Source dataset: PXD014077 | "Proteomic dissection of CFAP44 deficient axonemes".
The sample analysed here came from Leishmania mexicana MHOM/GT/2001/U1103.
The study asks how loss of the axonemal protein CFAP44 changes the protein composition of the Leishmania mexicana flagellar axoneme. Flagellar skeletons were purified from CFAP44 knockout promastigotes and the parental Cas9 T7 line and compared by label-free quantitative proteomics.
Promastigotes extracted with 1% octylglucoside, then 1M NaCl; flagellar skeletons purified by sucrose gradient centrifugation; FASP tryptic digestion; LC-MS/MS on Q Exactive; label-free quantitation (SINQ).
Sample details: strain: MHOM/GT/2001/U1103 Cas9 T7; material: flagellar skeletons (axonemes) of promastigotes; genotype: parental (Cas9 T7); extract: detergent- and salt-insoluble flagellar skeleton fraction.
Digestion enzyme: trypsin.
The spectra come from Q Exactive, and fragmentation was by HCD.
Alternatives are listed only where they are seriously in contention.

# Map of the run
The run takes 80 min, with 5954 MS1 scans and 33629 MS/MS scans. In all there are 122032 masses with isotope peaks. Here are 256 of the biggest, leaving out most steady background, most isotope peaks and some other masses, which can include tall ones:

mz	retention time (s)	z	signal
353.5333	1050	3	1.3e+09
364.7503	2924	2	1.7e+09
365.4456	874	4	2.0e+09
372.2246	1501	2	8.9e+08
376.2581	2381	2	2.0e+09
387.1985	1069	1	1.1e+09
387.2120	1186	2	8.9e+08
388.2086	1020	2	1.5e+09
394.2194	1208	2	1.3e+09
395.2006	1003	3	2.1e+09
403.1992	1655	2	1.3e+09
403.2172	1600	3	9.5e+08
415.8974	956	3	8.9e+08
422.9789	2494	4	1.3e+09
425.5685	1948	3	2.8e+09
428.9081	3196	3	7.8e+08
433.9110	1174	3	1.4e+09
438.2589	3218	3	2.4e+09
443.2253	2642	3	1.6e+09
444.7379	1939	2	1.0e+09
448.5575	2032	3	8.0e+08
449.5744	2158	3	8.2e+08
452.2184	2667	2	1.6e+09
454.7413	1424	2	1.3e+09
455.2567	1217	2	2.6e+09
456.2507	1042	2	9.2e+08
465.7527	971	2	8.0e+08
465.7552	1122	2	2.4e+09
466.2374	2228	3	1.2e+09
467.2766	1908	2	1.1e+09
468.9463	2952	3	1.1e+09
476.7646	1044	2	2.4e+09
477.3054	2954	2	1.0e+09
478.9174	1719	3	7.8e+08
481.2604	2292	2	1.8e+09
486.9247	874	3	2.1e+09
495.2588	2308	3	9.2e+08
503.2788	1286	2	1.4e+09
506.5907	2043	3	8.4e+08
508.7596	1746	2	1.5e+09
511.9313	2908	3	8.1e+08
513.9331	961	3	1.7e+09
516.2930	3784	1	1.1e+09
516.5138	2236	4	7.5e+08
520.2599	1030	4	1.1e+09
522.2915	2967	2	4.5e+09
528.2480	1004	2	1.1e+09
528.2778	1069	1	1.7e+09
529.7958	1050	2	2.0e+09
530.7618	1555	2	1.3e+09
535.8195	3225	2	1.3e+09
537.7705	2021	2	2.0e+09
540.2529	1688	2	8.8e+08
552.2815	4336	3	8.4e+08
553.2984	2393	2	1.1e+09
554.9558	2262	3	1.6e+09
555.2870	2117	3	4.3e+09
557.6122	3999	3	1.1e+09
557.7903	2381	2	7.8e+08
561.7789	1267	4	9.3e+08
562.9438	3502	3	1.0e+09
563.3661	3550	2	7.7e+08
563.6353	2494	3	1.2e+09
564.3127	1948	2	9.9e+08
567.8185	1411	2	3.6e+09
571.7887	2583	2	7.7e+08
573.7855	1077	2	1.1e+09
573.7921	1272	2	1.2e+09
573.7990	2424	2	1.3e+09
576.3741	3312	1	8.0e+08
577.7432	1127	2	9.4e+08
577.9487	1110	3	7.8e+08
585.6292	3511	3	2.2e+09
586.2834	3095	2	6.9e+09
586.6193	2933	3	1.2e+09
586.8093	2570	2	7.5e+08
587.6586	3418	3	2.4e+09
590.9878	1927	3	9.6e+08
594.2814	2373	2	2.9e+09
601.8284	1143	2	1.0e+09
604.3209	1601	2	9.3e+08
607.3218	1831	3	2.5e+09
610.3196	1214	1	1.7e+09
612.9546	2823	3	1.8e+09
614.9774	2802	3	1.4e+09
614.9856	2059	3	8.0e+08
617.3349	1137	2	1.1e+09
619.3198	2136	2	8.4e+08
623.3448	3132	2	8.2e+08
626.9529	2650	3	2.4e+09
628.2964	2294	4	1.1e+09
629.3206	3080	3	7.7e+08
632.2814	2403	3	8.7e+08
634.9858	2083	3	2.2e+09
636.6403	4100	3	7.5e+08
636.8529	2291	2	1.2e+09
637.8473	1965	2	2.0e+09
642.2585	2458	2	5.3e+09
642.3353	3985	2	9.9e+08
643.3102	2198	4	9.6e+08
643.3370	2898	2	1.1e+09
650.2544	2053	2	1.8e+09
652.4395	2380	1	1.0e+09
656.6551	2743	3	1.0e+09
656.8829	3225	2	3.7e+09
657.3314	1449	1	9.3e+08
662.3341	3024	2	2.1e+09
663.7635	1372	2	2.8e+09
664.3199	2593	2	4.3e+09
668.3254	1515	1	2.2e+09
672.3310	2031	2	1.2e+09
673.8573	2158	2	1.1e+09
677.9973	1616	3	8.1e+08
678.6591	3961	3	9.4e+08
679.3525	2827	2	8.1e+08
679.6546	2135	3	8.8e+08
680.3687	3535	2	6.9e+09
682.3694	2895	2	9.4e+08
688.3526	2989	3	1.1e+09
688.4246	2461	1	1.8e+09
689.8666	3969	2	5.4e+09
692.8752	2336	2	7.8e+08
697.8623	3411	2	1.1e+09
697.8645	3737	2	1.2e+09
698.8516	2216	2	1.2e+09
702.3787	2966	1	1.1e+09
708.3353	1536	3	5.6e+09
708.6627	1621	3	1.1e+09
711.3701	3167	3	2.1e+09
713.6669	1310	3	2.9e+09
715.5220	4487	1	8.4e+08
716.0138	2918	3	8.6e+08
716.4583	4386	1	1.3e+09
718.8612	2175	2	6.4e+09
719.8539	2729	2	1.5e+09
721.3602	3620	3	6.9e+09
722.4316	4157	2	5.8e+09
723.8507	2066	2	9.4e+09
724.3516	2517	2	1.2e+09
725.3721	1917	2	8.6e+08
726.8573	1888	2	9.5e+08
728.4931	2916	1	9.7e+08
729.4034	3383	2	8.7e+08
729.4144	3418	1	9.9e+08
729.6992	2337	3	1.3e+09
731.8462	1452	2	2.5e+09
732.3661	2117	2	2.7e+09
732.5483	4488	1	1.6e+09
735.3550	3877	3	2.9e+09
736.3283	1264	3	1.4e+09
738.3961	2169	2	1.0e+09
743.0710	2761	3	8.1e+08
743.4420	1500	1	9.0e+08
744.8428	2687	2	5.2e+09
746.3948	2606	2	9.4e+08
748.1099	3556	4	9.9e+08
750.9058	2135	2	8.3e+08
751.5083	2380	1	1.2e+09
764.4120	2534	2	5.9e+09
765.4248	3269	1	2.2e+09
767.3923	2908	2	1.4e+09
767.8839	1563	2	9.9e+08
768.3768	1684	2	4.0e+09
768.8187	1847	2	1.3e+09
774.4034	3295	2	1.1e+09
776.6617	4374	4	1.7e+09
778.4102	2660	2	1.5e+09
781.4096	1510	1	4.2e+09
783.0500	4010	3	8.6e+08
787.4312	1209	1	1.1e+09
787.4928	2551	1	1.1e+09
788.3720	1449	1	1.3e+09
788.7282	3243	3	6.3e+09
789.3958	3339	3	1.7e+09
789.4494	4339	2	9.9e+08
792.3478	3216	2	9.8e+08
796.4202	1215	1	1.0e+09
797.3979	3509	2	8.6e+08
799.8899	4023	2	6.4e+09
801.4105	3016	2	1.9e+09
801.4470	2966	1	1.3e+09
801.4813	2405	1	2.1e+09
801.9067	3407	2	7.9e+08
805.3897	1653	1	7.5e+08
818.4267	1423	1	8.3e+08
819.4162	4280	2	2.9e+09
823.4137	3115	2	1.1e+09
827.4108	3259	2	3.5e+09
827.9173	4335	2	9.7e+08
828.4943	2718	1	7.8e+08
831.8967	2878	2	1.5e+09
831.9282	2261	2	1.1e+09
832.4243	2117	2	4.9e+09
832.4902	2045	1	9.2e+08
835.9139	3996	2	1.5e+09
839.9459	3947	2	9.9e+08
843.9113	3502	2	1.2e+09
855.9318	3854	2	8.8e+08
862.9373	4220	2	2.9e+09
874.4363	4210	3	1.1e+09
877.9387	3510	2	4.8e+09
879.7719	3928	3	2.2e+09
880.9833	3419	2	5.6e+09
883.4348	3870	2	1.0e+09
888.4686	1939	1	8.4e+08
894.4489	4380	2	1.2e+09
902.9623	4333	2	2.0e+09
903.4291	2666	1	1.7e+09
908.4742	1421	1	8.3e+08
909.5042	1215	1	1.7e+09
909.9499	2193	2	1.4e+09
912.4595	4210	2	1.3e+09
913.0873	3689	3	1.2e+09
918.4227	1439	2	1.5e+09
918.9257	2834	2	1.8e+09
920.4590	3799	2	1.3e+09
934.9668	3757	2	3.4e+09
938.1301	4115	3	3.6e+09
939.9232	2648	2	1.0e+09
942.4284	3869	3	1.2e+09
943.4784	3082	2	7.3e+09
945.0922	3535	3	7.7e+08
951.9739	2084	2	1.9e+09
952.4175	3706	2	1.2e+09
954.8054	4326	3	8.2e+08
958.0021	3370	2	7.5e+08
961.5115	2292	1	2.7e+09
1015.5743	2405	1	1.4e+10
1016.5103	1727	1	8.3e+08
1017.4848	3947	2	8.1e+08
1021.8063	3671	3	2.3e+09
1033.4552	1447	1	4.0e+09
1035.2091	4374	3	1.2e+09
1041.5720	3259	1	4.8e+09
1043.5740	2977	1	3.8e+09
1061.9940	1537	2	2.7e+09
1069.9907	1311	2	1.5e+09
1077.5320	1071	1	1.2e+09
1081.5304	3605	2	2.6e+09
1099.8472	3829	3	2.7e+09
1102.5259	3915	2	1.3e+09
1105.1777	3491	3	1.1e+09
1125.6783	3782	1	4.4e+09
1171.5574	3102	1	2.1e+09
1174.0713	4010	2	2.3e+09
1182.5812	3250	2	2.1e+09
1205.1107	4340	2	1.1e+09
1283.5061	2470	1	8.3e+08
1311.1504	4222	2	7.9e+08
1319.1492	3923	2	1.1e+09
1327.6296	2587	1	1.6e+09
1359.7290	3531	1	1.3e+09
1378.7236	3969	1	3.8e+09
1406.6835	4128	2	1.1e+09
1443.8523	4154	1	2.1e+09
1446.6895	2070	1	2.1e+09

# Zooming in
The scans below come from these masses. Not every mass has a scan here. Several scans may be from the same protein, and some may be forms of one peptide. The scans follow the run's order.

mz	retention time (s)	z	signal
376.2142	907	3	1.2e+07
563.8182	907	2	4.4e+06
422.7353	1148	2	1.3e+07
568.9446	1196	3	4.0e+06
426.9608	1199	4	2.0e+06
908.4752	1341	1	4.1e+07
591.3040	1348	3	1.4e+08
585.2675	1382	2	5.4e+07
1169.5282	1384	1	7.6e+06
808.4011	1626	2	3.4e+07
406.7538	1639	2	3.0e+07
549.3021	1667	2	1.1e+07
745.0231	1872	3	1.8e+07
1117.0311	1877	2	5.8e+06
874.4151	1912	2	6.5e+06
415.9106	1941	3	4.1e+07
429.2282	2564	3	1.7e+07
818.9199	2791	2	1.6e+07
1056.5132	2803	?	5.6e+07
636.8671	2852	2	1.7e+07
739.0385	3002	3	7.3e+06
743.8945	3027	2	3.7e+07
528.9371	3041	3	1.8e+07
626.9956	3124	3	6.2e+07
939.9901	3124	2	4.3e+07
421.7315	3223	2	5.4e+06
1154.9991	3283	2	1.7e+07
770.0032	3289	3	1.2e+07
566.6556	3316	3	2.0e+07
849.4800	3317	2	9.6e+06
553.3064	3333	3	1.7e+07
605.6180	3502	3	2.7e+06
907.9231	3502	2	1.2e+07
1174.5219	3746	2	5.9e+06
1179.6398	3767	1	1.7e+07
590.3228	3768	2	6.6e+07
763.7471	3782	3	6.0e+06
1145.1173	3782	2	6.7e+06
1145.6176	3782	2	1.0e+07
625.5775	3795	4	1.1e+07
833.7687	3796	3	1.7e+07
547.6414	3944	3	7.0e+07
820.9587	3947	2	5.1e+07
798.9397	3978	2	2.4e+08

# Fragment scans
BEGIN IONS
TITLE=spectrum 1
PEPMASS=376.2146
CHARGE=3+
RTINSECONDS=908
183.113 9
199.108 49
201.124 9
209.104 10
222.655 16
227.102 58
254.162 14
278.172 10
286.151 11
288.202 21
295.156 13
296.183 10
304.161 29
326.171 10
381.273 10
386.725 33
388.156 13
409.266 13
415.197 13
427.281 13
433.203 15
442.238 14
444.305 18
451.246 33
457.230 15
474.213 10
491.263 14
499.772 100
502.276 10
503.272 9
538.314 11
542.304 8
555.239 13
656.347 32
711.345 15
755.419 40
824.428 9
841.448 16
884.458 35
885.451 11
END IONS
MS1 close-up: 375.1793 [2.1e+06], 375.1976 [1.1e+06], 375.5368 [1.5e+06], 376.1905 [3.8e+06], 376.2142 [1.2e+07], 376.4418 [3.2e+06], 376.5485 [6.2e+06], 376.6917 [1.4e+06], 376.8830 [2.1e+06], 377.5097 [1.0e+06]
Proposed sequence: KPEVNDRIR - very high
Fragment ions: y2 (288.202) | y3 (444.305) | y3++ (222.655) | y6++ (386.725) | y7++ (451.246) | y8++ (499.772) | y3-NH3 (427.281) | y4-NH3 (542.304) | y5-NH3 (656.347) | y6-NH3 (755.419) | y7-NH3 (884.458) | y7-H2O++ (442.238) | y8-NH3++ (491.263) | internal PE-CO (199.108) | internal PE (227.102) | internal PEV (326.171) | internal PEVND (555.239) | internal PEVNDR (711.345)

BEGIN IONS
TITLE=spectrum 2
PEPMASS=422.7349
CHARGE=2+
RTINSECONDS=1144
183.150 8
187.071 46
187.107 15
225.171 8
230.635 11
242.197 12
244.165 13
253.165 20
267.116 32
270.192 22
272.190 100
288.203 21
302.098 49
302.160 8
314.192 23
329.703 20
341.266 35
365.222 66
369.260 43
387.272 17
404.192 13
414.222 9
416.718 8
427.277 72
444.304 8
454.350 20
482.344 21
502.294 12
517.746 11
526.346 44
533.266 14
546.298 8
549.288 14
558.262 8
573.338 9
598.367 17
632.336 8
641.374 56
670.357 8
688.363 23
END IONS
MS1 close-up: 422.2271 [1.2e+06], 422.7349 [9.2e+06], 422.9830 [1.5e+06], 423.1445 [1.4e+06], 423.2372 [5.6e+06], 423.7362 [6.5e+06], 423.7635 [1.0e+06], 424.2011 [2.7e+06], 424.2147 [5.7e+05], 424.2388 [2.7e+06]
Proposed sequence: DADVLRR - very high
Fragment ions: y3 (444.304) | y4++ (272.190) | y5++ (329.703) | y6++ (365.222) | b2 (187.071) | b3 (302.098) | b6 (670.357) | y2-NH3 (314.192) | y3-NH3 (427.277) | y4-NH3 (526.346) | y5-NH3 (641.374) | prec-NH3++ (414.222) | internal LR-CO (242.197) | internal LR (270.192) | internal VLR (369.260)

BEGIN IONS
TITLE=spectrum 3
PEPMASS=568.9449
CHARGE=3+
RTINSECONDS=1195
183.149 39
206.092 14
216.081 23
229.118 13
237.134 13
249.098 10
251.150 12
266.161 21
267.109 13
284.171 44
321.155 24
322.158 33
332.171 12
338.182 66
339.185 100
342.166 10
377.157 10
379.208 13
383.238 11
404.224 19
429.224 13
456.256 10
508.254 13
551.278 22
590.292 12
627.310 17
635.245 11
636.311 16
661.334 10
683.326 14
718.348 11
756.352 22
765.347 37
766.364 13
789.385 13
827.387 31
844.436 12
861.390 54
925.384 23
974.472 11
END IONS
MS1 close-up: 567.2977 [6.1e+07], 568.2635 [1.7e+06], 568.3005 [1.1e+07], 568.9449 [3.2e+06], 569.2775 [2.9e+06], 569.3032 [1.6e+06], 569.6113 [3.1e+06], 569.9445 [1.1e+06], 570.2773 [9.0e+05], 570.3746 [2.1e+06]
Proposed sequence: LQHEQELAEEDVHK - very high
Fragment ions: y2 (284.171) | y3 (383.238) | y5 (627.310) | y6 (756.352) | y7 (827.387) | b3 (379.208) | b4 (508.254) | b5 (636.311) | b6 (765.347) | y2-H2O (266.161) | y10-H2O++ (590.292)

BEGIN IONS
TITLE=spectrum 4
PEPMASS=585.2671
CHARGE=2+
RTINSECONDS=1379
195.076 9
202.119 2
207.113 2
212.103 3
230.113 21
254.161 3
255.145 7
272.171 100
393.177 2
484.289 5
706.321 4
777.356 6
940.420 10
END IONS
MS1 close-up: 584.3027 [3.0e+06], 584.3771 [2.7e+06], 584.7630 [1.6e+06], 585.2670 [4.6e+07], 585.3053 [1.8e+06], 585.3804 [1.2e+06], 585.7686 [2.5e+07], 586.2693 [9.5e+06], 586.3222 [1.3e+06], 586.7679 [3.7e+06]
Proposed sequence: TQYASTMDPR - high
Fragment ions: y2 (272.171) | y6 (706.321) | y7 (777.356) | y8 (940.420) | b2 (230.113) | b3 (393.177) | y2-H2O (254.161) | y2-NH3 (255.145) | b2-H2O (212.103) | a2 (202.119)

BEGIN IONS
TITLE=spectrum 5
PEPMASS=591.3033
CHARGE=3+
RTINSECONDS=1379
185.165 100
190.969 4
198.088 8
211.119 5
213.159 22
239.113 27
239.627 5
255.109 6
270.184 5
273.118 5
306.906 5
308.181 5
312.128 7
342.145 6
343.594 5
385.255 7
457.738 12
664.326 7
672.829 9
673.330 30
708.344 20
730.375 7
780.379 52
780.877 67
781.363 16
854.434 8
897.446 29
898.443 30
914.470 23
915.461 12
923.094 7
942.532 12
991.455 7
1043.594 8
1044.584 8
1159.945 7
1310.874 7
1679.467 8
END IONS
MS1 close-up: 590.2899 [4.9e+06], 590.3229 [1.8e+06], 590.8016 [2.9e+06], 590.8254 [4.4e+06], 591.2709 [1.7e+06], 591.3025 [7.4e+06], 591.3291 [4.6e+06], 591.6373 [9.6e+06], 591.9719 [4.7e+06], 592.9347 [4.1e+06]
Proposed sequence: LVGSAGGSGATPEEEVRR - high
Fragment ions: y7 (914.470) | y7++ (457.738) | y13++ (672.829) | y14++ (708.344) | y16++ (780.379) | b2 (213.159) | b3 (270.184) | y7-NH3 (897.446) | y13-NH3++ (664.326) | a2 (185.165) | internal GSAG (273.118) | y16++ isotope (780.877) | y7-NH3 isotope (898.443)

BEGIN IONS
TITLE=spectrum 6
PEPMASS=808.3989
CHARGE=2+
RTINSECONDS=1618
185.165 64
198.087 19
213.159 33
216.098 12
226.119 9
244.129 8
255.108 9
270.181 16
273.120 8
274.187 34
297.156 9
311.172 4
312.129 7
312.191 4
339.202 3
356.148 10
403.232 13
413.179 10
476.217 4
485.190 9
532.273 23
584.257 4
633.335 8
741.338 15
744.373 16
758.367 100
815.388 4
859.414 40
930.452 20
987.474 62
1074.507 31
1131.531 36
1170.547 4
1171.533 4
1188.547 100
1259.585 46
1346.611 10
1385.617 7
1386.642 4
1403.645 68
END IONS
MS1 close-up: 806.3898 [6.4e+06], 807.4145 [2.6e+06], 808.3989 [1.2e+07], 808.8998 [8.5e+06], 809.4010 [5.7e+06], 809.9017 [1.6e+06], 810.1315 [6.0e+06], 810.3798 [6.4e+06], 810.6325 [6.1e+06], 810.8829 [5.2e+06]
Against scan 5, the neutral mass is about 156.10 Da lighter. Shared peaks include scan 5's b2 and b3. Shifted by that mass: scan 5's y7 to 758.367 (y6 here).
Proposed sequence: LVGSAGGSGATPEEEVR - very high
Fragment ions: y2 (274.187) | y3 (403.232) | y4 (532.273) | y6 (758.367) | y7 (859.414) | y8 (930.452) | y9 (987.474) | y10 (1074.507) | y11 (1131.531) | y12 (1188.547) | y13 (1259.585) | y14 (1346.611) | y15 (1403.645) | b2 (213.159) | b3 (270.181) | y6-NH3 (741.338) | y12-H2O (1170.547) | y15-H2O (1385.617) | b4-H2O (339.202) | a2 (185.165) | internal GSA-H2O (198.087) | internal GSA (216.098) | internal VGS-H2O (226.119) | internal VGS (244.129) | internal GSAG (273.120) | internal PEE (356.148) | internal PEEE (485.190) | internal PEEEV (584.257)

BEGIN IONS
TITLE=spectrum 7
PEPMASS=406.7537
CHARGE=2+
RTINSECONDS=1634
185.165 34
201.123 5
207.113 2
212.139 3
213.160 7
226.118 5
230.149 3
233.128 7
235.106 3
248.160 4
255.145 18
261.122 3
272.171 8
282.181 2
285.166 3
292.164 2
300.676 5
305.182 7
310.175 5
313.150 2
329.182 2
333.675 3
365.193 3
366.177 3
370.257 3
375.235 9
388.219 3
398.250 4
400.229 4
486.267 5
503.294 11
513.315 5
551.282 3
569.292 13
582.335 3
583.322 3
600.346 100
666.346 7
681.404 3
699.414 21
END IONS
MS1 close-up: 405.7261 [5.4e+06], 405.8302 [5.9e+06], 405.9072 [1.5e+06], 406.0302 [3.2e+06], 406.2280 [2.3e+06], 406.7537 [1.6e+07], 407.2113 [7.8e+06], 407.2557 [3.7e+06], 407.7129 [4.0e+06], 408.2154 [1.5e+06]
Proposed sequence: IVSIQPR - very high
Fragment ions: y2 (272.171) | y3 (400.229) | y4 (513.315) | y5 (600.346) | y5++ (300.676) | y6 (699.414) | b2 (213.160) | y2-NH3 (255.145) | y5-H2O (582.335) | y5-NH3 (583.322) | y5-NH3++ (292.164) | y6-H2O (681.404) | b3-H2O (282.181) | a2 (185.165) | internal SI (201.123) | internal QP (226.118) | internal SIQ (329.182)

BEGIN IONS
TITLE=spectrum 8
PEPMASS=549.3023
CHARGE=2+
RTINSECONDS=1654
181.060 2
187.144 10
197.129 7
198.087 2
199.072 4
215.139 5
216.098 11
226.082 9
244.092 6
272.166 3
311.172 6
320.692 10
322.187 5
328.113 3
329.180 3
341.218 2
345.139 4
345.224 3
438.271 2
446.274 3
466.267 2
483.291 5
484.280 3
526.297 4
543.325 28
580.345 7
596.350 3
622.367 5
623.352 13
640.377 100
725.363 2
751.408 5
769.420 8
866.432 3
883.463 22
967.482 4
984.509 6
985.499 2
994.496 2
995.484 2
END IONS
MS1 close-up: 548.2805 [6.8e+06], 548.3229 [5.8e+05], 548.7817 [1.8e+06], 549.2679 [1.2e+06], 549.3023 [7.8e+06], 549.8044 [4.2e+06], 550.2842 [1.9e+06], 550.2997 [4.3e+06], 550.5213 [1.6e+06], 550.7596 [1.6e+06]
Proposed sequence: LTNEPPTGLR - very high
Fragment ions: y3 (345.224) | y4 (446.274) | y5 (543.325) | y5++ (272.166) | y6 (640.377) | y6++ (320.692) | y7 (769.420) | y8 (883.463) | y9 (984.509) | b2 (215.139) | b3 (329.180) | y5-NH3 (526.297) | y6-H2O (622.367) | y6-NH3 (623.352) | y7-H2O (751.408) | y8-NH3 (866.432) | y9-NH3 (967.482) | b2-H2O (197.129) | b3-H2O (311.172) | a2 (187.144) | internal TN-H2O (198.087) | internal TN (216.098) | internal NE-H2O (226.082) | internal NE (244.092) | internal TNE (345.139) | internal PPTGL (466.267)

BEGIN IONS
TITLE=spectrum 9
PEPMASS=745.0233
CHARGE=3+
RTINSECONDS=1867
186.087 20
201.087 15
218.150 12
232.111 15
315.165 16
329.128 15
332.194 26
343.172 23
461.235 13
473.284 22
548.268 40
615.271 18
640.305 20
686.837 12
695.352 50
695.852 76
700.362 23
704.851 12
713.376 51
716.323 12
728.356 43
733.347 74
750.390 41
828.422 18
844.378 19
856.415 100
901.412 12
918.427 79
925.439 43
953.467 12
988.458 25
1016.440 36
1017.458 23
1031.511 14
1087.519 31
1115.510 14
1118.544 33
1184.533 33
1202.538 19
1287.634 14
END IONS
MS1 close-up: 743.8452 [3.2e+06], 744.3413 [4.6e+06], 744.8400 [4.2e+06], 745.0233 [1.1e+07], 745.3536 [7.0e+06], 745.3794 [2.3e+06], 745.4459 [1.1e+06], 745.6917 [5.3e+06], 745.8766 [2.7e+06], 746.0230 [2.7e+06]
Proposed sequence: AEERELQC(+57.02)VSLGQGQSENAK - very high
Fragment ions: y2 (218.150) | y3 (332.194) | y4 (461.235) | y5 (548.268) | y7 (733.347) | y9 (918.427) | y10 (1031.511) | y11 (1118.544) | b2 (201.087) | b5 (615.271) | b6 (728.356) | b7 (856.415) | b8 (1016.440) | b9 (1115.510) | b10 (1202.538) | y3-NH3 (315.165) | y7-NH3 (716.323) | y8-NH3 (844.378) | b10-H2O (1184.533) | a6 (700.362) | a7 (828.422) | a9 (1087.519) | internal GQ (186.087)

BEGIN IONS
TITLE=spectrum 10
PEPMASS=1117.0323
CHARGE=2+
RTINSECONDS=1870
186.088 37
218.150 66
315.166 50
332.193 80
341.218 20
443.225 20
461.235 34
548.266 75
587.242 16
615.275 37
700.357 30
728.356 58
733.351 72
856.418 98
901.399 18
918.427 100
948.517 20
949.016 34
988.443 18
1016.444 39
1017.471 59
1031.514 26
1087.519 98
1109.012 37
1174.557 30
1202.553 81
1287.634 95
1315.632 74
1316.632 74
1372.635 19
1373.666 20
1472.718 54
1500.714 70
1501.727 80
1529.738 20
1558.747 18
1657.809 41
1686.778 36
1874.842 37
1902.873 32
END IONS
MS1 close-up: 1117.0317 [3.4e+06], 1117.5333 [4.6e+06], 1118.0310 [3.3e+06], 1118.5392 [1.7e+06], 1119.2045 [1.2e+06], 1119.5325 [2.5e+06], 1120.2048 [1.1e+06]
The same neutral mass as scan 9, at another charge and at about the same time. Recurring here: that scan's b10, y2, y3, y4, y5, y7, y9 and y10.
Proposed sequence: AEERELQC(+57.02)VSLGQGQSENAK - very high
Fragment ions: y2 (218.150) | y3 (332.193) | y4 (461.235) | y5 (548.266) | y7 (733.351) | y9 (918.427) | y10 (1031.514) | b5 (615.275) | b6 (728.356) | b7 (856.418) | b8 (1016.444) | b10 (1202.553) | b11 (1315.632) | b13 (1500.714) | y3-NH3 (315.166) | y4-H2O (443.225) | y9-NH3 (901.399) | a10 (1174.557) | a11 (1287.634) | a13 (1472.718) | internal GQ (186.088) | b11 isotope (1316.632) | b13 isotope (1501.727)

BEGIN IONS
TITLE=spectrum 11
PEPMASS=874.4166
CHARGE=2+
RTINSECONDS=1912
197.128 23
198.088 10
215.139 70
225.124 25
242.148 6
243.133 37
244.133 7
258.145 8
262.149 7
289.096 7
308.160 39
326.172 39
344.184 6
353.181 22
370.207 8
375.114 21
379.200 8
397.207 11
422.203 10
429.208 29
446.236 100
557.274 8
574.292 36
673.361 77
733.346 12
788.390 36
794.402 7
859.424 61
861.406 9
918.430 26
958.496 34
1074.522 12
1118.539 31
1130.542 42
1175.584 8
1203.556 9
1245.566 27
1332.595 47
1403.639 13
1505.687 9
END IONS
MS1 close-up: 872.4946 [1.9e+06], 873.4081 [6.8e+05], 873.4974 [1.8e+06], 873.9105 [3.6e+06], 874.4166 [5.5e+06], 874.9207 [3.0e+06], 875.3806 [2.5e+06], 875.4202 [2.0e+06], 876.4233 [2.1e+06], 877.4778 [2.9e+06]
Relative to scan 9, this peptide measures about 485.23 Da lighter. Shared peaks include that scan's y7, y9 and y11. Moved by the same mass: scan 9's b6 to 243.133 (b2 here).
Proposed sequence: ELQC(+57.02)VSLGQGQSENAK - high
Fragment ions: y7 (733.346) | y8 (861.406) | y9 (918.430) | y11 (1118.539) | y14 (1505.687) | b2 (243.133) | y8-H2O++ (422.203) | b2-H2O (225.124) | b3-H2O (353.181) | a2 (215.139) | internal SLG (258.145)
Likely interfering peptide: ELTASDGDVADVQPSSR (2+, m/z 873.91): y2 (262.149) | y4 (446.236) | y5 (574.292) | y6 (673.361) | y7 (788.390) | y8 (859.424) | y9 (958.496) | y11 (1130.542) | y12 (1245.566) | y13 (1332.595) | y14 (1403.639)

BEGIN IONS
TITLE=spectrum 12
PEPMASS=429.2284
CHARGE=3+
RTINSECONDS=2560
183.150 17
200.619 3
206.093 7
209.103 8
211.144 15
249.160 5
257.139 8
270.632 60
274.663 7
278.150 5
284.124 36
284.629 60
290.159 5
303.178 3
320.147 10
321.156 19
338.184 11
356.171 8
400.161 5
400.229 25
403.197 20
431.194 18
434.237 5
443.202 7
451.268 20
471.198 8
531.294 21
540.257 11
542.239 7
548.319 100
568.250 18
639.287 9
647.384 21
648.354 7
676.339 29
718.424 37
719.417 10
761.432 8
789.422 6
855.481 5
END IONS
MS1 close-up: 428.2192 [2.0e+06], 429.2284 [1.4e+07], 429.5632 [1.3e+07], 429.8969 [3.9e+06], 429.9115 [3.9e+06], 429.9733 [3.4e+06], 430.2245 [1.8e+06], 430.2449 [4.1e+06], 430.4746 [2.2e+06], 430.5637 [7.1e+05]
Proposed sequence: PADFHAVPLYR - very high
Fragment ions: y2 (338.184) | y3 (451.268) | y4 (548.319) | y4++ (274.663) | y5 (647.384) | y6 (718.424) | y7 (855.481) | b3 (284.124) | b4 (431.194) | b5 (568.250) | b5++ (284.629) | b6 (639.287) | b6++ (320.147) | y2-NH3 (321.156) | y3-NH3 (434.237) | y4-NH3 (531.294) | a4 (403.197) | a5 (540.257) | internal PL-CO (183.150) | internal HA (209.103) | internal PL (211.144) | internal FHA (356.171) | internal DFH (400.161) | internal ADFH (471.198)

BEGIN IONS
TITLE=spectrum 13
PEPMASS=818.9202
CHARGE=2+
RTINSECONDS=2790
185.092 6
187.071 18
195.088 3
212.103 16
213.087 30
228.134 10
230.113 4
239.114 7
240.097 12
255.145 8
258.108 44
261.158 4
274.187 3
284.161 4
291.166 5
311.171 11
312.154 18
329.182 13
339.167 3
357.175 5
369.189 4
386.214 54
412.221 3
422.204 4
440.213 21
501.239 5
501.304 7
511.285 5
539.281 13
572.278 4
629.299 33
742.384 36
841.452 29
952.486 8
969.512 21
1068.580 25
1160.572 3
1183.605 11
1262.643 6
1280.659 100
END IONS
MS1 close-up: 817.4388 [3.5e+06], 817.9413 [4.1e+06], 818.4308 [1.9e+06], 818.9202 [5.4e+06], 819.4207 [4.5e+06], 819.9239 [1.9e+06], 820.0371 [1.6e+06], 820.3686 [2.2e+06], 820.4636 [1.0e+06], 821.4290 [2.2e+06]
Proposed sequence: EGAVPDVQVIGADGGPR - very high
Fragment ions: y4 (386.214) | y5 (501.239) | y6 (572.278) | y7 (629.299) | y8 (742.384) | y9 (841.452) | y10 (969.512) | y11 (1068.580) | y12 (1183.605) | y13 (1280.659) | b2 (187.071) | b3 (258.108) | b4 (357.175) | y2-NH3 (255.145) | y4-NH3 (369.189) | y9-H2O++ (412.221) | y10-NH3 (952.486) | y13-H2O (1262.643) | b3-H2O (240.097) | b4-H2O (339.167) | a3 (230.113) | a4 (329.182) | internal PD-CO (185.092) | internal GGP (212.103) | internal PD (213.087) | internal VQ (228.134) | internal VPD (312.154) | internal PDVQ (440.213) | internal PDVQV (539.281)

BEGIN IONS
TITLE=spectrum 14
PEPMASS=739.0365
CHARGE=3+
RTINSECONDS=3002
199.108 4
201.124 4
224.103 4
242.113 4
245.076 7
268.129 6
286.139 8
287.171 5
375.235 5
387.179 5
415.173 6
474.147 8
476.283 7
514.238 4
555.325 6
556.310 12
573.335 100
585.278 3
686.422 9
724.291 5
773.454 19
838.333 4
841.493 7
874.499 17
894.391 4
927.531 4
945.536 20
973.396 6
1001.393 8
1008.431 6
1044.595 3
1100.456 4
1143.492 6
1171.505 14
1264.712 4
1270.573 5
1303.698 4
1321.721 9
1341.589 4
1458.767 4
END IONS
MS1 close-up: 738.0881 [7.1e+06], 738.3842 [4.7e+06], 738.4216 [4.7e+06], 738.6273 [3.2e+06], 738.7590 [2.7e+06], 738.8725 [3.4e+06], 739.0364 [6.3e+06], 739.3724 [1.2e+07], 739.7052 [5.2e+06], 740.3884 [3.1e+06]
Proposed sequence: GIDENDIHGGYVATSIPTSLR - very high
Fragment ions: y3 (375.235) | y4 (476.283) | y5 (573.335) | y5++ (287.171) | y6 (686.422) | y7 (773.454) | y8 (874.499) | y9 (945.536) | y10 (1044.595) | y12 (1264.712) | y13 (1321.721) | y14 (1458.767) | b3 (286.139) | b8 (894.391) | b10 (1008.431) | b11 (1171.505) | b12 (1270.573) | b13 (1341.589) | y5-H2O (555.325) | y5-NH3 (556.310) | y9-H2O (927.531) | y13-H2O (1303.698) | b3-H2O (268.129) | internal PT (199.108) | internal SI (201.124) | internal DE (245.076) | internal HGGY (415.173) | internal DEND (474.147)

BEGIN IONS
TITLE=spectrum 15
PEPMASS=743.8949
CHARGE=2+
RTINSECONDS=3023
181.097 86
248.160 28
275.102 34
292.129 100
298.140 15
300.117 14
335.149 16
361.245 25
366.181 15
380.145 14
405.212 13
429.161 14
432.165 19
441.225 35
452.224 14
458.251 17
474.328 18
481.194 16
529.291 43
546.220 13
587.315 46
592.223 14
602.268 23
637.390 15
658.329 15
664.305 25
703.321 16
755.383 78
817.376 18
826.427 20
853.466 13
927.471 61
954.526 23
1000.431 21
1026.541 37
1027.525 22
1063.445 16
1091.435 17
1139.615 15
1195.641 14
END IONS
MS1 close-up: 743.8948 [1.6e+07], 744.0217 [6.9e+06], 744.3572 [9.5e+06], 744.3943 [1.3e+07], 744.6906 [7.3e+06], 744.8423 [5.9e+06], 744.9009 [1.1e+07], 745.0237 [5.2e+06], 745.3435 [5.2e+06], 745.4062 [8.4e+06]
Proposed sequence: YQLQTSEYLLTK - very high
Fragment ions: y2 (248.160) | y3 (361.245) | y4 (474.328) | y5 (637.390) | y7 (853.466) | b2 (292.129) | b3 (405.212) | b2-NH3 (275.102) | internal SEY (380.145) | internal TSEY (481.194)
Likely interfering peptide: C(+57.02)RDGLTNNC(+57.02)IVTAPEAPWR (3+, m/z 744.02): b3 (432.165) | y3 (458.251) | y4 (529.291) | b5 (602.268) | y5 (658.329) | b6 (703.321) | y6 (755.383) | y8 (927.471) | y9 (1026.541) | b9 (1091.435) | y10 (1139.615)

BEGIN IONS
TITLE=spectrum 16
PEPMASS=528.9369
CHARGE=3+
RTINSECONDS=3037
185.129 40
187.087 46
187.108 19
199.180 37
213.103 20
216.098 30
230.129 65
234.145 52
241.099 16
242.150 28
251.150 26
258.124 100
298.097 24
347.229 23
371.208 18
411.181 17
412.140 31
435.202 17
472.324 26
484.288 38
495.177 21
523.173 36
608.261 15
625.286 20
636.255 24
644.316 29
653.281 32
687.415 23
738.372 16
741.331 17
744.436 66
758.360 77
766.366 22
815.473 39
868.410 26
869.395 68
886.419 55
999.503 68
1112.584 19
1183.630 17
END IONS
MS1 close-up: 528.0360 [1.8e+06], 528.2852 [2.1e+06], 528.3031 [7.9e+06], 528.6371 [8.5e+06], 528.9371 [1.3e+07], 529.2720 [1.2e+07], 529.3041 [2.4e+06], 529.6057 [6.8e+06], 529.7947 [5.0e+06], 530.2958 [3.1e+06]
Proposed sequence: SGAWALLQNC(+57.02)HLSK - very high
Fragment ions: y2 (234.145) | y3 (347.229) | y4 (484.288) | y5 (644.316) | y6 (758.360) | y7 (886.419) | y8 (999.503) | y9 (1112.584) | y10 (1183.630) | b3 (216.098) | y6-NH3 (741.331) | y7-H2O (868.410) | y7-NH3 (869.395) | y7-NH3++ (435.202) | internal WAL (371.208) | internal C(+57.02)HL (411.181) | internal NC(+57.02)H (412.140)

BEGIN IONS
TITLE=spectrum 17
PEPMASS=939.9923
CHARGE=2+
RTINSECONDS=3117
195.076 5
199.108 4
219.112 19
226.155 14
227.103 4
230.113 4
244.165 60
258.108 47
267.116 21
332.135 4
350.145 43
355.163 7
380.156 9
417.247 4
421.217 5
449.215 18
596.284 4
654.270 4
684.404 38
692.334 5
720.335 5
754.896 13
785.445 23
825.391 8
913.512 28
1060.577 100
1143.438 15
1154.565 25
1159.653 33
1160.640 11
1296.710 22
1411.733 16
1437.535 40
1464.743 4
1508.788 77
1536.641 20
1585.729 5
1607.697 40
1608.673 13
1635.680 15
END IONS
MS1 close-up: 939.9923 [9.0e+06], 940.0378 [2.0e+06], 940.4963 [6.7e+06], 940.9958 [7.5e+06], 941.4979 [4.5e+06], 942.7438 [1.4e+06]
Proposed sequence: GAEIPDHVFQTPAVIER - very high
Fragment ions: y3 (417.247) | y6 (684.404) | y7 (785.445) | y8 (913.512) | y9 (1060.577) | y10 (1159.653) | y11 (1296.710) | y12 (1411.733) | y13 (1508.788) | y13++ (754.896) | b3 (258.108) | b7 (720.335) | a3 (230.113) | a7 (692.334) | internal TP (199.108) | internal PDH (350.145) | internal PDHV (449.215) | internal PDHVF (596.284)

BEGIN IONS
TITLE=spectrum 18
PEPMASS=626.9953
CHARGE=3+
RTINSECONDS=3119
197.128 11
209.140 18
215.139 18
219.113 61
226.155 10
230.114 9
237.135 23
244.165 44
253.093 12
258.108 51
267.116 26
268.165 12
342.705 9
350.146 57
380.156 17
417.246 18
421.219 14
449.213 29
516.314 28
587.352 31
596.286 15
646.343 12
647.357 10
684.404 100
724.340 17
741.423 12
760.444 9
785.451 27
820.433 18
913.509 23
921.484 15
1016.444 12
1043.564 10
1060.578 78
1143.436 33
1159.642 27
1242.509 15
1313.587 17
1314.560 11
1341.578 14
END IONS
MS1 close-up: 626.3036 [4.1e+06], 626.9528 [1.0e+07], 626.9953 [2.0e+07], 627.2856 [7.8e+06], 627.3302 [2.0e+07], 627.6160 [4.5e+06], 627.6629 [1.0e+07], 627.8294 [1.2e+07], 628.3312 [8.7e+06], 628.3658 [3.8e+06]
The same neutral mass as scan 17, at another charge and at about the same time. Shared peaks include scan 17's b3, y3, y6, y7, y8, y9 and y10.
Proposed sequence: GAEIPDHVFQTPAVIER - very high
Fragment ions: y3 (417.246) | y4 (516.314) | y5 (587.352) | y6 (684.404) | y6++ (342.705) | y7 (785.451) | y8 (913.509) | y9 (1060.578) | y10 (1159.642) | b3 (258.108) | a3 (230.114) | internal HV-CO (209.140) | internal HV (237.135) | internal DH (253.093) | internal PAV (268.165) | internal PDH (350.146) | internal PDHV (449.213) | internal PDHVF (596.286) | internal PDHVFQ (724.340)

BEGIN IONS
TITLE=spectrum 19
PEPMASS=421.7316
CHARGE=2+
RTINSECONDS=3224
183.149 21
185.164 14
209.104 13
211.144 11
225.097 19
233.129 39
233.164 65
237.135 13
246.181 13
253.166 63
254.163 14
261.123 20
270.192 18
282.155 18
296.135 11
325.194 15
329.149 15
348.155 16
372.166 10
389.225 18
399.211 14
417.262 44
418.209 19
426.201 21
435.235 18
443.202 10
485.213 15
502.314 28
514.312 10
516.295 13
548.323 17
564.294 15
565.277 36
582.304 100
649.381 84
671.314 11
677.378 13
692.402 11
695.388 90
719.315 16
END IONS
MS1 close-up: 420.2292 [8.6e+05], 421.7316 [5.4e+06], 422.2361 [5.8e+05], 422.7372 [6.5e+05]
Proposed sequence: no peptide assigned

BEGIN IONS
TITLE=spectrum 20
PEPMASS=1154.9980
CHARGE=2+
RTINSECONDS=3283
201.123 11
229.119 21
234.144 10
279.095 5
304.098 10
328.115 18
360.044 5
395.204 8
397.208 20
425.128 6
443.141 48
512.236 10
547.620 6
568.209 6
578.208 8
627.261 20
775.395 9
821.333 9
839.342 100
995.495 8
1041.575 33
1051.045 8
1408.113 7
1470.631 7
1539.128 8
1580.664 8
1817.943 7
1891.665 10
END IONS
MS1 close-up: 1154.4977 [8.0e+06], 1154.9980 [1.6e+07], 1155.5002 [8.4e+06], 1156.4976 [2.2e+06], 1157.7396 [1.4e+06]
Proposed sequence: VEMDGYKLEAFADPDDDYSK picked at isotope +1 - high
Fragment ions: y2 (234.144) | y3 (397.208) | y4 (512.236) | y5 (627.261) | y7 (839.342) | b2 (229.119) | y7-H2O (821.333) | a2 (201.123) | internal DY (279.095) | internal MDG (304.098) | internal DPD (328.115) | internal DPDD (443.141)

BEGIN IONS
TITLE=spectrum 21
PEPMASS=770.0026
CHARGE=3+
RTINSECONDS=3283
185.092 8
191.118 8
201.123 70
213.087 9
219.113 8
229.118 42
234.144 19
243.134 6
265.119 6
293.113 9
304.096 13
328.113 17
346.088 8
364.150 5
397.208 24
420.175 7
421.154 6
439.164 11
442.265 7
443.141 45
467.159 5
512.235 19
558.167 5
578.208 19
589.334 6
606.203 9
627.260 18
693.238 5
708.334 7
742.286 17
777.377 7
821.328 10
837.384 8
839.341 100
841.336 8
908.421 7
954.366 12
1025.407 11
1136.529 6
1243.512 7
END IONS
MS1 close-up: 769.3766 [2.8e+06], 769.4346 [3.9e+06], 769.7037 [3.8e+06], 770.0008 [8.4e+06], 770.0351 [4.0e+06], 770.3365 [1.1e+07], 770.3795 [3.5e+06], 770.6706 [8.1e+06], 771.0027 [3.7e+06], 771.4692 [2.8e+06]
Proposed sequence: VEMDGYKLEAFADPDDDYSK - very high
Fragment ions: y2 (234.144) | y3 (397.208) | y4 (512.235) | y5 (627.260) | y6 (742.286) | y7 (839.341) | y7++ (420.175) | y8 (954.366) | y9 (1025.407) | y11 (1243.512) | b2 (229.118) | b10 (1136.529) | y7-H2O (821.328) | a2 (201.123) | internal DP-CO (185.092) | internal AF-CO (191.118) | internal DP (213.087) | internal AF (219.113) | internal LE (243.134) | internal MDG (304.096) | internal DPD (328.113) | internal DDD (346.088) | internal KLEA (442.265) | internal DPDD (443.141) | internal MDGY (467.159) | internal PDDDY (606.203) | internal PDDDYS (693.238)

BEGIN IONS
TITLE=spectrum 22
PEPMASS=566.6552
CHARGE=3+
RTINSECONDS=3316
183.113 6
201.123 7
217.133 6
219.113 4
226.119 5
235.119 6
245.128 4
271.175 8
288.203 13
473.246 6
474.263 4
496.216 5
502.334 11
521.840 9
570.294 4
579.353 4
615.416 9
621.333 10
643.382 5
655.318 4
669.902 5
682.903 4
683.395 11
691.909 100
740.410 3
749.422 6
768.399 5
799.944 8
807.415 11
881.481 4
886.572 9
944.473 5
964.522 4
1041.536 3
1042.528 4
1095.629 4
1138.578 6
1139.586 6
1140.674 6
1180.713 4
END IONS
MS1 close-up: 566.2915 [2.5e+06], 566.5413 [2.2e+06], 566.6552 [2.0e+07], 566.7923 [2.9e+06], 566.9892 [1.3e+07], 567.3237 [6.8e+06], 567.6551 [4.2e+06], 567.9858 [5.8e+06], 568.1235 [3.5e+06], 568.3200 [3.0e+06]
Proposed sequence: VTDPQDRGTLLTILR - very high
Fragment ions: y2 (288.203) | y4 (502.334) | y5 (615.416) | y8 (886.572) | y9++ (521.840) | y10++ (579.353) | y11++ (643.382) | y12++ (691.909) | y13++ (749.422) | y14++ (799.944) | b2 (201.123) | y2-NH3 (271.175) | y10-NH3 (1140.674) | y12-H2O++ (682.903) | y12-NH3++ (683.395) | y13-H2O++ (740.410) | b2-H2O (183.113) | internal PQ (226.119) | internal PQDRGT (655.318)
Likely interfering peptide: TPFALVHKDDPPHWFGELR (4+, m/z 566.29): y4 (474.263) | y5 (621.333) | y6 (807.415) | y7 (944.473) | y9 (1138.578)

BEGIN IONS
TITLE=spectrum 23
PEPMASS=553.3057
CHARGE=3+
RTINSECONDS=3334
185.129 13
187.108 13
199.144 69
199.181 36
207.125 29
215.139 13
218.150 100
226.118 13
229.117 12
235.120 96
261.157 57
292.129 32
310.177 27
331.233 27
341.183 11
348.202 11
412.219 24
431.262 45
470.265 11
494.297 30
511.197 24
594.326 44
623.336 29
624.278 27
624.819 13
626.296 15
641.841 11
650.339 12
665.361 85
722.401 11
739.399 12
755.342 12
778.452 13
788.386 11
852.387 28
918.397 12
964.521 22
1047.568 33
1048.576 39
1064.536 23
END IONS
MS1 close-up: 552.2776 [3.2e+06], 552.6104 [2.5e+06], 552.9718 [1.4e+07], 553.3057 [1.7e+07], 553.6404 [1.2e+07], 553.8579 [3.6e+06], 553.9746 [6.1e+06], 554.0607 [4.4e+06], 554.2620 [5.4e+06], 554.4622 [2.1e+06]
Proposed sequence: VVIPHM(+15.99)ELVEYLAK picked at isotope +1 - very high
Fragment ions: y2 (218.150) | y3 (331.233) | y4 (494.297) | y5 (623.336) | y6 (722.401) | y10++ (624.819) | b2 (199.144) | y9-CH4SO (1047.568) | internal IPH (348.202) | internal PHM(+15.99)E (511.197) | internal PHM(+15.99)EL (624.278) | y9-CH4SO isotope (1048.576)

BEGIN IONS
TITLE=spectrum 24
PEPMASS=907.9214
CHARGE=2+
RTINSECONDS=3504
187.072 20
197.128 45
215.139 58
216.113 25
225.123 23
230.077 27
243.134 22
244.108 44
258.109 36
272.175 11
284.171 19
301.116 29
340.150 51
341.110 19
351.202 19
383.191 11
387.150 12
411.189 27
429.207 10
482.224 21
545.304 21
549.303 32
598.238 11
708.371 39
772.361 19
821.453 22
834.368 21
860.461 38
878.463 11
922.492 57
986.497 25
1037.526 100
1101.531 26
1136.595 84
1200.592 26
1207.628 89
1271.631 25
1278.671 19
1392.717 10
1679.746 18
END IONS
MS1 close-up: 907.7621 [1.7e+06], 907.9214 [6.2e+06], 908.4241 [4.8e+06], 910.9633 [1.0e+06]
Proposed sequence: GWDNAAVDTIYSSM(+15.99)LR - high
Fragment ions: y6 (772.361) | y8 (986.497) | y9 (1101.531) | y10 (1200.592) | y11 (1271.631) | b2 (244.108) | y5-CH4SO (545.304) | y6-CH4SO (708.371) | y7-CH4SO (821.453) | y9-CH4SO (1037.526) | y10-CH4SO (1136.595) | y11-CH4SO (1207.628) | y12-CH4SO (1278.671) | y13-CH4SO (1392.717) | a2 (216.113)

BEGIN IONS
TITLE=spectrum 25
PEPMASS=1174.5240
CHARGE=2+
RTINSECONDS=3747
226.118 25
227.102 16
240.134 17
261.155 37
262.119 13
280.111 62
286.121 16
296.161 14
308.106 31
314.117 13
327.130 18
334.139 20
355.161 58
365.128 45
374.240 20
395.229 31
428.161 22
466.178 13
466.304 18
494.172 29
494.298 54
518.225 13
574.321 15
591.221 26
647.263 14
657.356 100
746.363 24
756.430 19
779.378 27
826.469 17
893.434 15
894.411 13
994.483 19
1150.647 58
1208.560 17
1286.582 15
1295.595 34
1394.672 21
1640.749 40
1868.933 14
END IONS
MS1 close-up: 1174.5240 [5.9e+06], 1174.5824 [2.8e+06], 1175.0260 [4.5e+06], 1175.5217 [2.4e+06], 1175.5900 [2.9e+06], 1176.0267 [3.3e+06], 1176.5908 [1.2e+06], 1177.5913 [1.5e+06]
Proposed sequence: C(+57.02)FGELTPQEYETFGDEAIGGK - very high
Fragment ions: y3 (261.155) | y4 (374.240) | y6 (574.321) | y8 (746.363) | y9 (893.434) | y10 (994.483) | y12 (1286.582) | y15 (1640.749) | b2 (308.106) | b3 (365.128) | b4 (494.172) | a2 (280.111) | a4 (466.178) | internal FGE (334.139) | internal PQE (355.161) | internal PQEY (518.225) | internal PQEYE (647.263)

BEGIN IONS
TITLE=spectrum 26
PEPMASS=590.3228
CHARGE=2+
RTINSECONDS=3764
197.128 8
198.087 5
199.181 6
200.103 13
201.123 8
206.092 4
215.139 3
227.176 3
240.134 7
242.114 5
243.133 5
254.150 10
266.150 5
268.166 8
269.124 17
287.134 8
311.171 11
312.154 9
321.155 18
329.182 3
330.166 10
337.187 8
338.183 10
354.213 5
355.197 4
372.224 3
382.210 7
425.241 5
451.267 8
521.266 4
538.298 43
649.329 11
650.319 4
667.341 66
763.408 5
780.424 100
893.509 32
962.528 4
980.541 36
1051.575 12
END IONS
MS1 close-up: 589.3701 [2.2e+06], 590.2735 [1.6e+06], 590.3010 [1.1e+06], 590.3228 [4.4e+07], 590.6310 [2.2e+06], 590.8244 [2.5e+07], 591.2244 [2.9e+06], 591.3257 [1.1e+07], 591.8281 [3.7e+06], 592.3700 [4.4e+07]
Proposed sequence: GAASLLESLYR - very high
Fragment ions: y2 (338.183) | y3 (451.267) | y4 (538.298) | y5 (667.341) | y6 (780.424) | y7 (893.509) | y8 (980.541) | y9 (1051.575) | b3 (200.103) | b4 (287.134) | y2-NH3 (321.155) | y4-NH3 (521.266) | y5-H2O (649.329) | y5-NH3 (650.319) | y8-H2O (962.528) | b4-H2O (269.124) | b5-H2O (382.210) | internal LL-CO (199.181) | internal SL (201.123) | internal LE-CO (215.139) | internal LL (227.176) | internal LE (243.133) | internal LES-H2O (312.154) | internal LES (330.166)

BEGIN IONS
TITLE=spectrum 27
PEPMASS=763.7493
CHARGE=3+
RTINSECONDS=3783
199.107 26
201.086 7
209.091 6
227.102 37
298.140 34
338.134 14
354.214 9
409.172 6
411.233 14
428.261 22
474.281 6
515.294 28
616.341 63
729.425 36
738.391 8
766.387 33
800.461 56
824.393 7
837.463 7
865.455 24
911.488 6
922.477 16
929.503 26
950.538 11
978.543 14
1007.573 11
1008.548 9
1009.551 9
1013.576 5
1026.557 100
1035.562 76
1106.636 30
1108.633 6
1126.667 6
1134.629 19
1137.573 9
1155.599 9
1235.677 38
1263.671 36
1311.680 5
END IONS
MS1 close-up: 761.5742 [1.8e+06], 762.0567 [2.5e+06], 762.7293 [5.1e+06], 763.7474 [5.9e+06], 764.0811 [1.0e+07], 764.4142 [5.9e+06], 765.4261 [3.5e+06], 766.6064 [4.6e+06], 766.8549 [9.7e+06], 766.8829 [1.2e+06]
Proposed sequence: LGFRYEVLGVEPEAITSGPVR - very high
Fragment ions: y4 (428.261) | y5 (515.294) | y6 (616.341) | y7 (729.425) | y8 (800.461) | y9 (929.503) | y10 (1026.557) | y11 (1155.599) | y13 (1311.680) | b4 (474.281) | b6 (766.387) | b7 (865.455) | b8 (978.543) | b9 (1035.562) | b10 (1134.629) | b11 (1263.671) | y3-NH3 (354.214) | y4-NH3 (411.233) | y9-H2O (911.488) | y10-H2O (1008.548) | b17-H2O++ (922.477) | a6 (738.391) | a7 (837.463) | a8 (950.538) | a10 (1106.636) | a11 (1235.677) | internal EP-CO (199.107) | internal EA (201.086) | internal EP-H2O (209.091) | internal EP (227.102) | internal PEA (298.140) | y10-H2O isotope (1009.551)

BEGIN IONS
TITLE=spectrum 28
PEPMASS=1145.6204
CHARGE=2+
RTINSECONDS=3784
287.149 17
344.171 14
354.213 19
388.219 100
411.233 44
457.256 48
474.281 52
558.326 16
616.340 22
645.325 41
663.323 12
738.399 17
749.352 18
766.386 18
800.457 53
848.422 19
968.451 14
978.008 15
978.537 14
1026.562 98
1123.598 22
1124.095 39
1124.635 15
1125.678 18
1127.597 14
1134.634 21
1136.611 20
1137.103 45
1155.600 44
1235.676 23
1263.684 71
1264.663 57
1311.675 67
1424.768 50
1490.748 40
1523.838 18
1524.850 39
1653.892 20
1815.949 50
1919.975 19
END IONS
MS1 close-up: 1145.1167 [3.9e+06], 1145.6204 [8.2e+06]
Proposed sequence: LGFRYEVLGVEPEAITSGPVR picked at isotope +1 - high
Fragment ions: y6 (616.340) | y8 (800.457) | y10 (1026.562) | y11 (1155.600) | y13 (1311.675) | y14 (1424.768) | y15 (1523.838) | y17 (1815.949) | b4 (474.281) | b6 (766.386) | b8 (978.537) | b10 (1134.634) | b11 (1263.684) | y3-NH3 (354.213) | y4-NH3 (411.233) | y18-NH3++ (978.008) | b4-NH3 (457.256) | b6-NH3 (749.352) | b7-NH3 (848.422) | a11 (1235.676) | prec-NH3++ (1136.611) | y15 isotope (1524.850)

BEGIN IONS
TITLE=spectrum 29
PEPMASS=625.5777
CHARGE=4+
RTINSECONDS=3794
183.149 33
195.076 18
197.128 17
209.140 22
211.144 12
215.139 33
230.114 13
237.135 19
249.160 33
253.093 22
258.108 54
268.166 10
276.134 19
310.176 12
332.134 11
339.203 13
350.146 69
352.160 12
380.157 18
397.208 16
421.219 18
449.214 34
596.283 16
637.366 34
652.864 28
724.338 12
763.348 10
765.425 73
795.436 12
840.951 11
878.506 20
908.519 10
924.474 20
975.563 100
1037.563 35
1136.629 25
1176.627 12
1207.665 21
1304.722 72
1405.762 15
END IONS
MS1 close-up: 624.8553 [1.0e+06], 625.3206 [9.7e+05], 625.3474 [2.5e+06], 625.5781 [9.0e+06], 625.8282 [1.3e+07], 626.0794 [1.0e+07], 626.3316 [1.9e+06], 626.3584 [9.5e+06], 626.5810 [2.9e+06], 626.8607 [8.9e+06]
Against scan 17, this peptide measures about 620.31 Da heavier. Recurring here: that scan's b3. Moved by the same mass: scan 17's y3 to 1037.563 (y8 here), y6 to 1304.722 (y11 here), y7 to 1405.762 (y12 here).
Proposed sequence: GAEIPDHVFQTPAVIERLESYK - very high
Fragment ions: y2 (310.176) | y3 (397.208) | y6 (795.436) | y7 (924.474) | y8 (1037.563) | y9 (1136.629) | y10 (1207.665) | y11 (1304.722) | y11++ (652.864) | y12 (1405.762) | y14++ (840.951) | b3 (258.108) | a3 (230.114) | internal PAV (268.166) | internal PDH (350.146) | internal DHV (352.160) | internal PDHV (449.214) | internal PDHVF (596.283) | internal PDHVFQ (724.338)

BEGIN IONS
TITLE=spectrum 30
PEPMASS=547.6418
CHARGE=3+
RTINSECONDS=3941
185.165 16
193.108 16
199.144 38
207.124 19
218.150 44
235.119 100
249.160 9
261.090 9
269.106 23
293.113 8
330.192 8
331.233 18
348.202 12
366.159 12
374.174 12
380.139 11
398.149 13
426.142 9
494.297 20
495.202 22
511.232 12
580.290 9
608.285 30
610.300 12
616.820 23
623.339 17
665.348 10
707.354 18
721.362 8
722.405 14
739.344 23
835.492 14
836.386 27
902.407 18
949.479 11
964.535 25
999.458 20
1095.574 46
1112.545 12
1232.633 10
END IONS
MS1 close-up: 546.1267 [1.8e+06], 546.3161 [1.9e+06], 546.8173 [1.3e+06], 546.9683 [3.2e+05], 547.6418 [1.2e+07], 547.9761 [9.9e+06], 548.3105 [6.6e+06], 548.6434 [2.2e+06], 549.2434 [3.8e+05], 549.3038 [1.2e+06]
Proposed sequence: VVIPHMELVEYLAK - very high
Fragment ions: y2 (218.150) | y3 (331.233) | y4 (494.297) | y5 (623.339) | y6 (722.405) | y7 (835.492) | y8 (964.535) | y9 (1095.574) | y10 (1232.633) | y10++ (616.820) | y11++ (665.348) | b2 (199.144) | b6-H2O++ (330.192) | internal IPH (348.202) | internal PHM (366.159) | internal MEL (374.174) | internal HME-H2O (380.139) | internal HME (398.149) | internal PHME (495.202) | internal HMEL (511.232) | internal PHMEL (608.285) | internal PHMELV (707.354)

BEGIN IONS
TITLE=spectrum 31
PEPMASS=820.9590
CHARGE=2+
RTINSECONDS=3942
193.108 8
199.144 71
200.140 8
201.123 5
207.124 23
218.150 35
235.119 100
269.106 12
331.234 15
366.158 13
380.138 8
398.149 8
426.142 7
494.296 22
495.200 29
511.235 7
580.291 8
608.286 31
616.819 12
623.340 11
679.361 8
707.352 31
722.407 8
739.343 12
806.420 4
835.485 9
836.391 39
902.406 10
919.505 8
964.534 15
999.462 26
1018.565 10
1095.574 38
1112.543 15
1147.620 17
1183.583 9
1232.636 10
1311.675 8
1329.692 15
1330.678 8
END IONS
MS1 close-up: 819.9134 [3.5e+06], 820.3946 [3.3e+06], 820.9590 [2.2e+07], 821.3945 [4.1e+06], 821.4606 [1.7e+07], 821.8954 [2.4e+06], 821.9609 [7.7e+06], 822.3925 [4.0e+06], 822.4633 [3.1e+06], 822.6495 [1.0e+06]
The same neutral mass as scan 30, at another charge and at about the same time. Recurring here: scan 30's y4, y5, y6, y7, y8, y9, y10 and y10++.
Proposed sequence: VVIPHMELVEYLAK - very high
Fragment ions: y2 (218.150) | y3 (331.234) | y4 (494.296) | y5 (623.340) | y6 (722.407) | y7 (835.485) | y8 (964.534) | y9 (1095.574) | y10 (1232.636) | y10++ (616.819) | y11 (1329.692) | b2 (199.144) | b7 (806.420) | b8 (919.505) | b9 (1018.565) | b10 (1147.620) | y2-H2O (200.140) | y2-NH3 (201.123) | y11-H2O (1311.675) | internal PH-CO (207.124) | internal PH (235.119) | internal HM (269.106) | internal PHM (366.158) | internal HME-H2O (380.138) | internal HME (398.149) | internal PHME (495.200) | internal HMEL (511.235) | internal PHMEL (608.286) | internal PHMELV (707.352)

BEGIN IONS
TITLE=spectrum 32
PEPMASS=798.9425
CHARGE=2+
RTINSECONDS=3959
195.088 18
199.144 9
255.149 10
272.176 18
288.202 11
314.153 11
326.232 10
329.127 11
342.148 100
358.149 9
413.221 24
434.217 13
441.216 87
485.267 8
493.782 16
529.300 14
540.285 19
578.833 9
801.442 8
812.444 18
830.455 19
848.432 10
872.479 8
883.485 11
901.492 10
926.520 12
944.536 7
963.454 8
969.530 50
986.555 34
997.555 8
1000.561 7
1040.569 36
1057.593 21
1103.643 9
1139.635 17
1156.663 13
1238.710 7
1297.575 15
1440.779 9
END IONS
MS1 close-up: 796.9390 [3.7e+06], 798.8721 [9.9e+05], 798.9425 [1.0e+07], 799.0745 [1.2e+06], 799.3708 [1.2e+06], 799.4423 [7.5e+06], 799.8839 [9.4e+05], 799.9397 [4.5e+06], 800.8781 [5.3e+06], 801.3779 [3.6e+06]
Proposed sequence: VSTAAAAPLMLDALPR - low; alternatively PAFPAAAERRNAVAR - very low
More than one peptide fits the precursor and some of the fragments.
Fragment ions (first sequence): y2 (272.176) | y12 (1238.710) | y2-NH3 (255.149)

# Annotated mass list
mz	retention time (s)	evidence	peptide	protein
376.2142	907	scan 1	KPEVNDRIR	Cytochrome c oxidase subunit V (E9AYF0)
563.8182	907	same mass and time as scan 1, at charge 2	KPEVNDRIR	Cytochrome c oxidase subunit V (E9AYF0)
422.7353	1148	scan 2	DADVLRR	Cytochrome c oxidase subunit V (E9AYF0)
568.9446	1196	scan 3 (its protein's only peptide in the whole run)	LQHEQELAEEDVHK	Nuclear condensin complex subunit 3 C-terminal domain-containing protein (E9ALF9) (rests on one peptide)
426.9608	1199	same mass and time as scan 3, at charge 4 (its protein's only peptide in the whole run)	LQHEQELAEEDVHK	Nuclear condensin complex subunit 3 C-terminal domain-containing protein (E9ALF9) (rests on one peptide)
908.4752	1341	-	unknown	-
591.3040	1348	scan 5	LVGSAGGSGATPEEEVRR	Dynein heavy chain (E9B0B0)
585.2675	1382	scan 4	TQYASTMDPR	Cytochrome c oxidase subunit V (E9AYF0)
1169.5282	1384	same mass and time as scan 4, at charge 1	TQYASTMDPR	Cytochrome c oxidase subunit V (E9AYF0)
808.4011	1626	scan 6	LVGSAGGSGATPEEEVR	Dynein heavy chain (E9B0B0)
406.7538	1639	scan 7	IVSIQPR	Dynein heavy chain (E9B0B0)
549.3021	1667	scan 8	LTNEPPTGLR	Dynein heavy chain (E9B0B0)
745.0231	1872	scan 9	AEERELQC(+57.02)VSLGQGQSENAK	Dynein heavy chain (E9B0B0)
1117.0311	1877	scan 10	AEERELQC(+57.02)VSLGQGQSENAK	Dynein heavy chain (E9B0B0)
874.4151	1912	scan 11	ELQC(+57.02)VSLGQGQSENAK	Dynein heavy chain (E9B0B0)
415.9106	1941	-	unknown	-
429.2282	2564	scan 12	PADFHAVPLYR	Dynein heavy chain (E9B0B0)
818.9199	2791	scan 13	EGAVPDVQVIGADGGPR	Uncharacterized protein (E9AXP7)
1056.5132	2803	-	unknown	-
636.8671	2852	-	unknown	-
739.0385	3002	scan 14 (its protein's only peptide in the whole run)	GIDENDIHGGYVATSIPTSLR	Eukaryotic release factor 3 (E9ANQ6) (rests on one peptide)
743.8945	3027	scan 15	YQLQTSEYLLTK	Dynein heavy chain (E9B0B0)
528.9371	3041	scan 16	SGAWALLQNC(+57.02)HLSK	Dynein heavy chain (E9B0B0)
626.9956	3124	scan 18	GAEIPDHVFQTPAVIER	Cytochrome c oxidase subunit V (E9AYF0)
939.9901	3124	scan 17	GAEIPDHVFQTPAVIER	Cytochrome c oxidase subunit V (E9AYF0)
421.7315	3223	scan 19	unknown	-
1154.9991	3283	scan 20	VEMDGYKLEAFADPDDDYSK picked at isotope +1	Cytochrome c oxidase subunit V (E9AYF0)
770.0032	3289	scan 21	VEMDGYKLEAFADPDDDYSK	Cytochrome c oxidase subunit V (E9AYF0)
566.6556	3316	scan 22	VTDPQDRGTLLTILR	Dynein heavy chain (E9B0B0)
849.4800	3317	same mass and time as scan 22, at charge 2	VTDPQDRGTLLTILR	Dynein heavy chain (E9B0B0)
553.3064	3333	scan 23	VVIPHM(+15.99)ELVEYLAK picked at isotope +1	Cytochrome c oxidase subunit V (E9AYF0)
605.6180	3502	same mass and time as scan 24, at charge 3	GWDNAAVDTIYSSM(+15.99)LR	Cytochrome c oxidase subunit V (E9AYF0)
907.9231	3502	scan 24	GWDNAAVDTIYSSM(+15.99)LR	Cytochrome c oxidase subunit V (E9AYF0)
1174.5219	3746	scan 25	C(+57.02)FGELTPQEYETFGDEAIGGK	Dynein heavy chain (E9B0B0)
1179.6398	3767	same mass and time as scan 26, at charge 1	GAASLLESLYR	Cytochrome c oxidase subunit V (E9AYF0)
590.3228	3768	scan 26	GAASLLESLYR	Cytochrome c oxidase subunit V (E9AYF0)
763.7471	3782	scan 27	LGFRYEVLGVEPEAITSGPVR	Dynein heavy chain (E9B0B0)
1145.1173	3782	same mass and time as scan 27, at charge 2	LGFRYEVLGVEPEAITSGPVR	Dynein heavy chain (E9B0B0)
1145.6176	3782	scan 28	LGFRYEVLGVEPEAITSGPVR picked at isotope +1	Dynein heavy chain (E9B0B0)
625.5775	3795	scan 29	GAEIPDHVFQTPAVIERLESYK	Cytochrome c oxidase subunit V (E9AYF0)
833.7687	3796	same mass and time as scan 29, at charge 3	GAEIPDHVFQTPAVIERLESYK	Cytochrome c oxidase subunit V (E9AYF0)
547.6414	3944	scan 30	VVIPHMELVEYLAK	Cytochrome c oxidase subunit V (E9AYF0)
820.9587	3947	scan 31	VVIPHMELVEYLAK	Cytochrome c oxidase subunit V (E9AYF0)
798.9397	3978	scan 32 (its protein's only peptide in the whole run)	VSTAAAAPLMLDALPR (only a guess)	Importin N-terminal domain-containing protein (E9ASX5), if the peptide is right (rests on one peptide)

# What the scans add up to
- Scans 1, 2, 4, 17, 18, 20, 21, 23, 24, 26, 29, 30 and 31: 9 peptides of Cytochrome c oxidase subunit V (LMXM_26_1710, E9AYF0). These scans cover residues 22-63, 110-143 and 157-189 of its 196 residues.
- Scans 5, 6, 7, 8, 9, 10, 11, 12, 15, 16, 22, 25, 27 and 28: 12 peptides of Dynein heavy chain (LMXM_28_2880, E9B0B0). These scans cover residues 3641-3660, 3669-3682, 3732-3741, 3747-3767, 3845-3859, 3916-3952, 4108-4128 and 4175-4185 of its 4230 residues.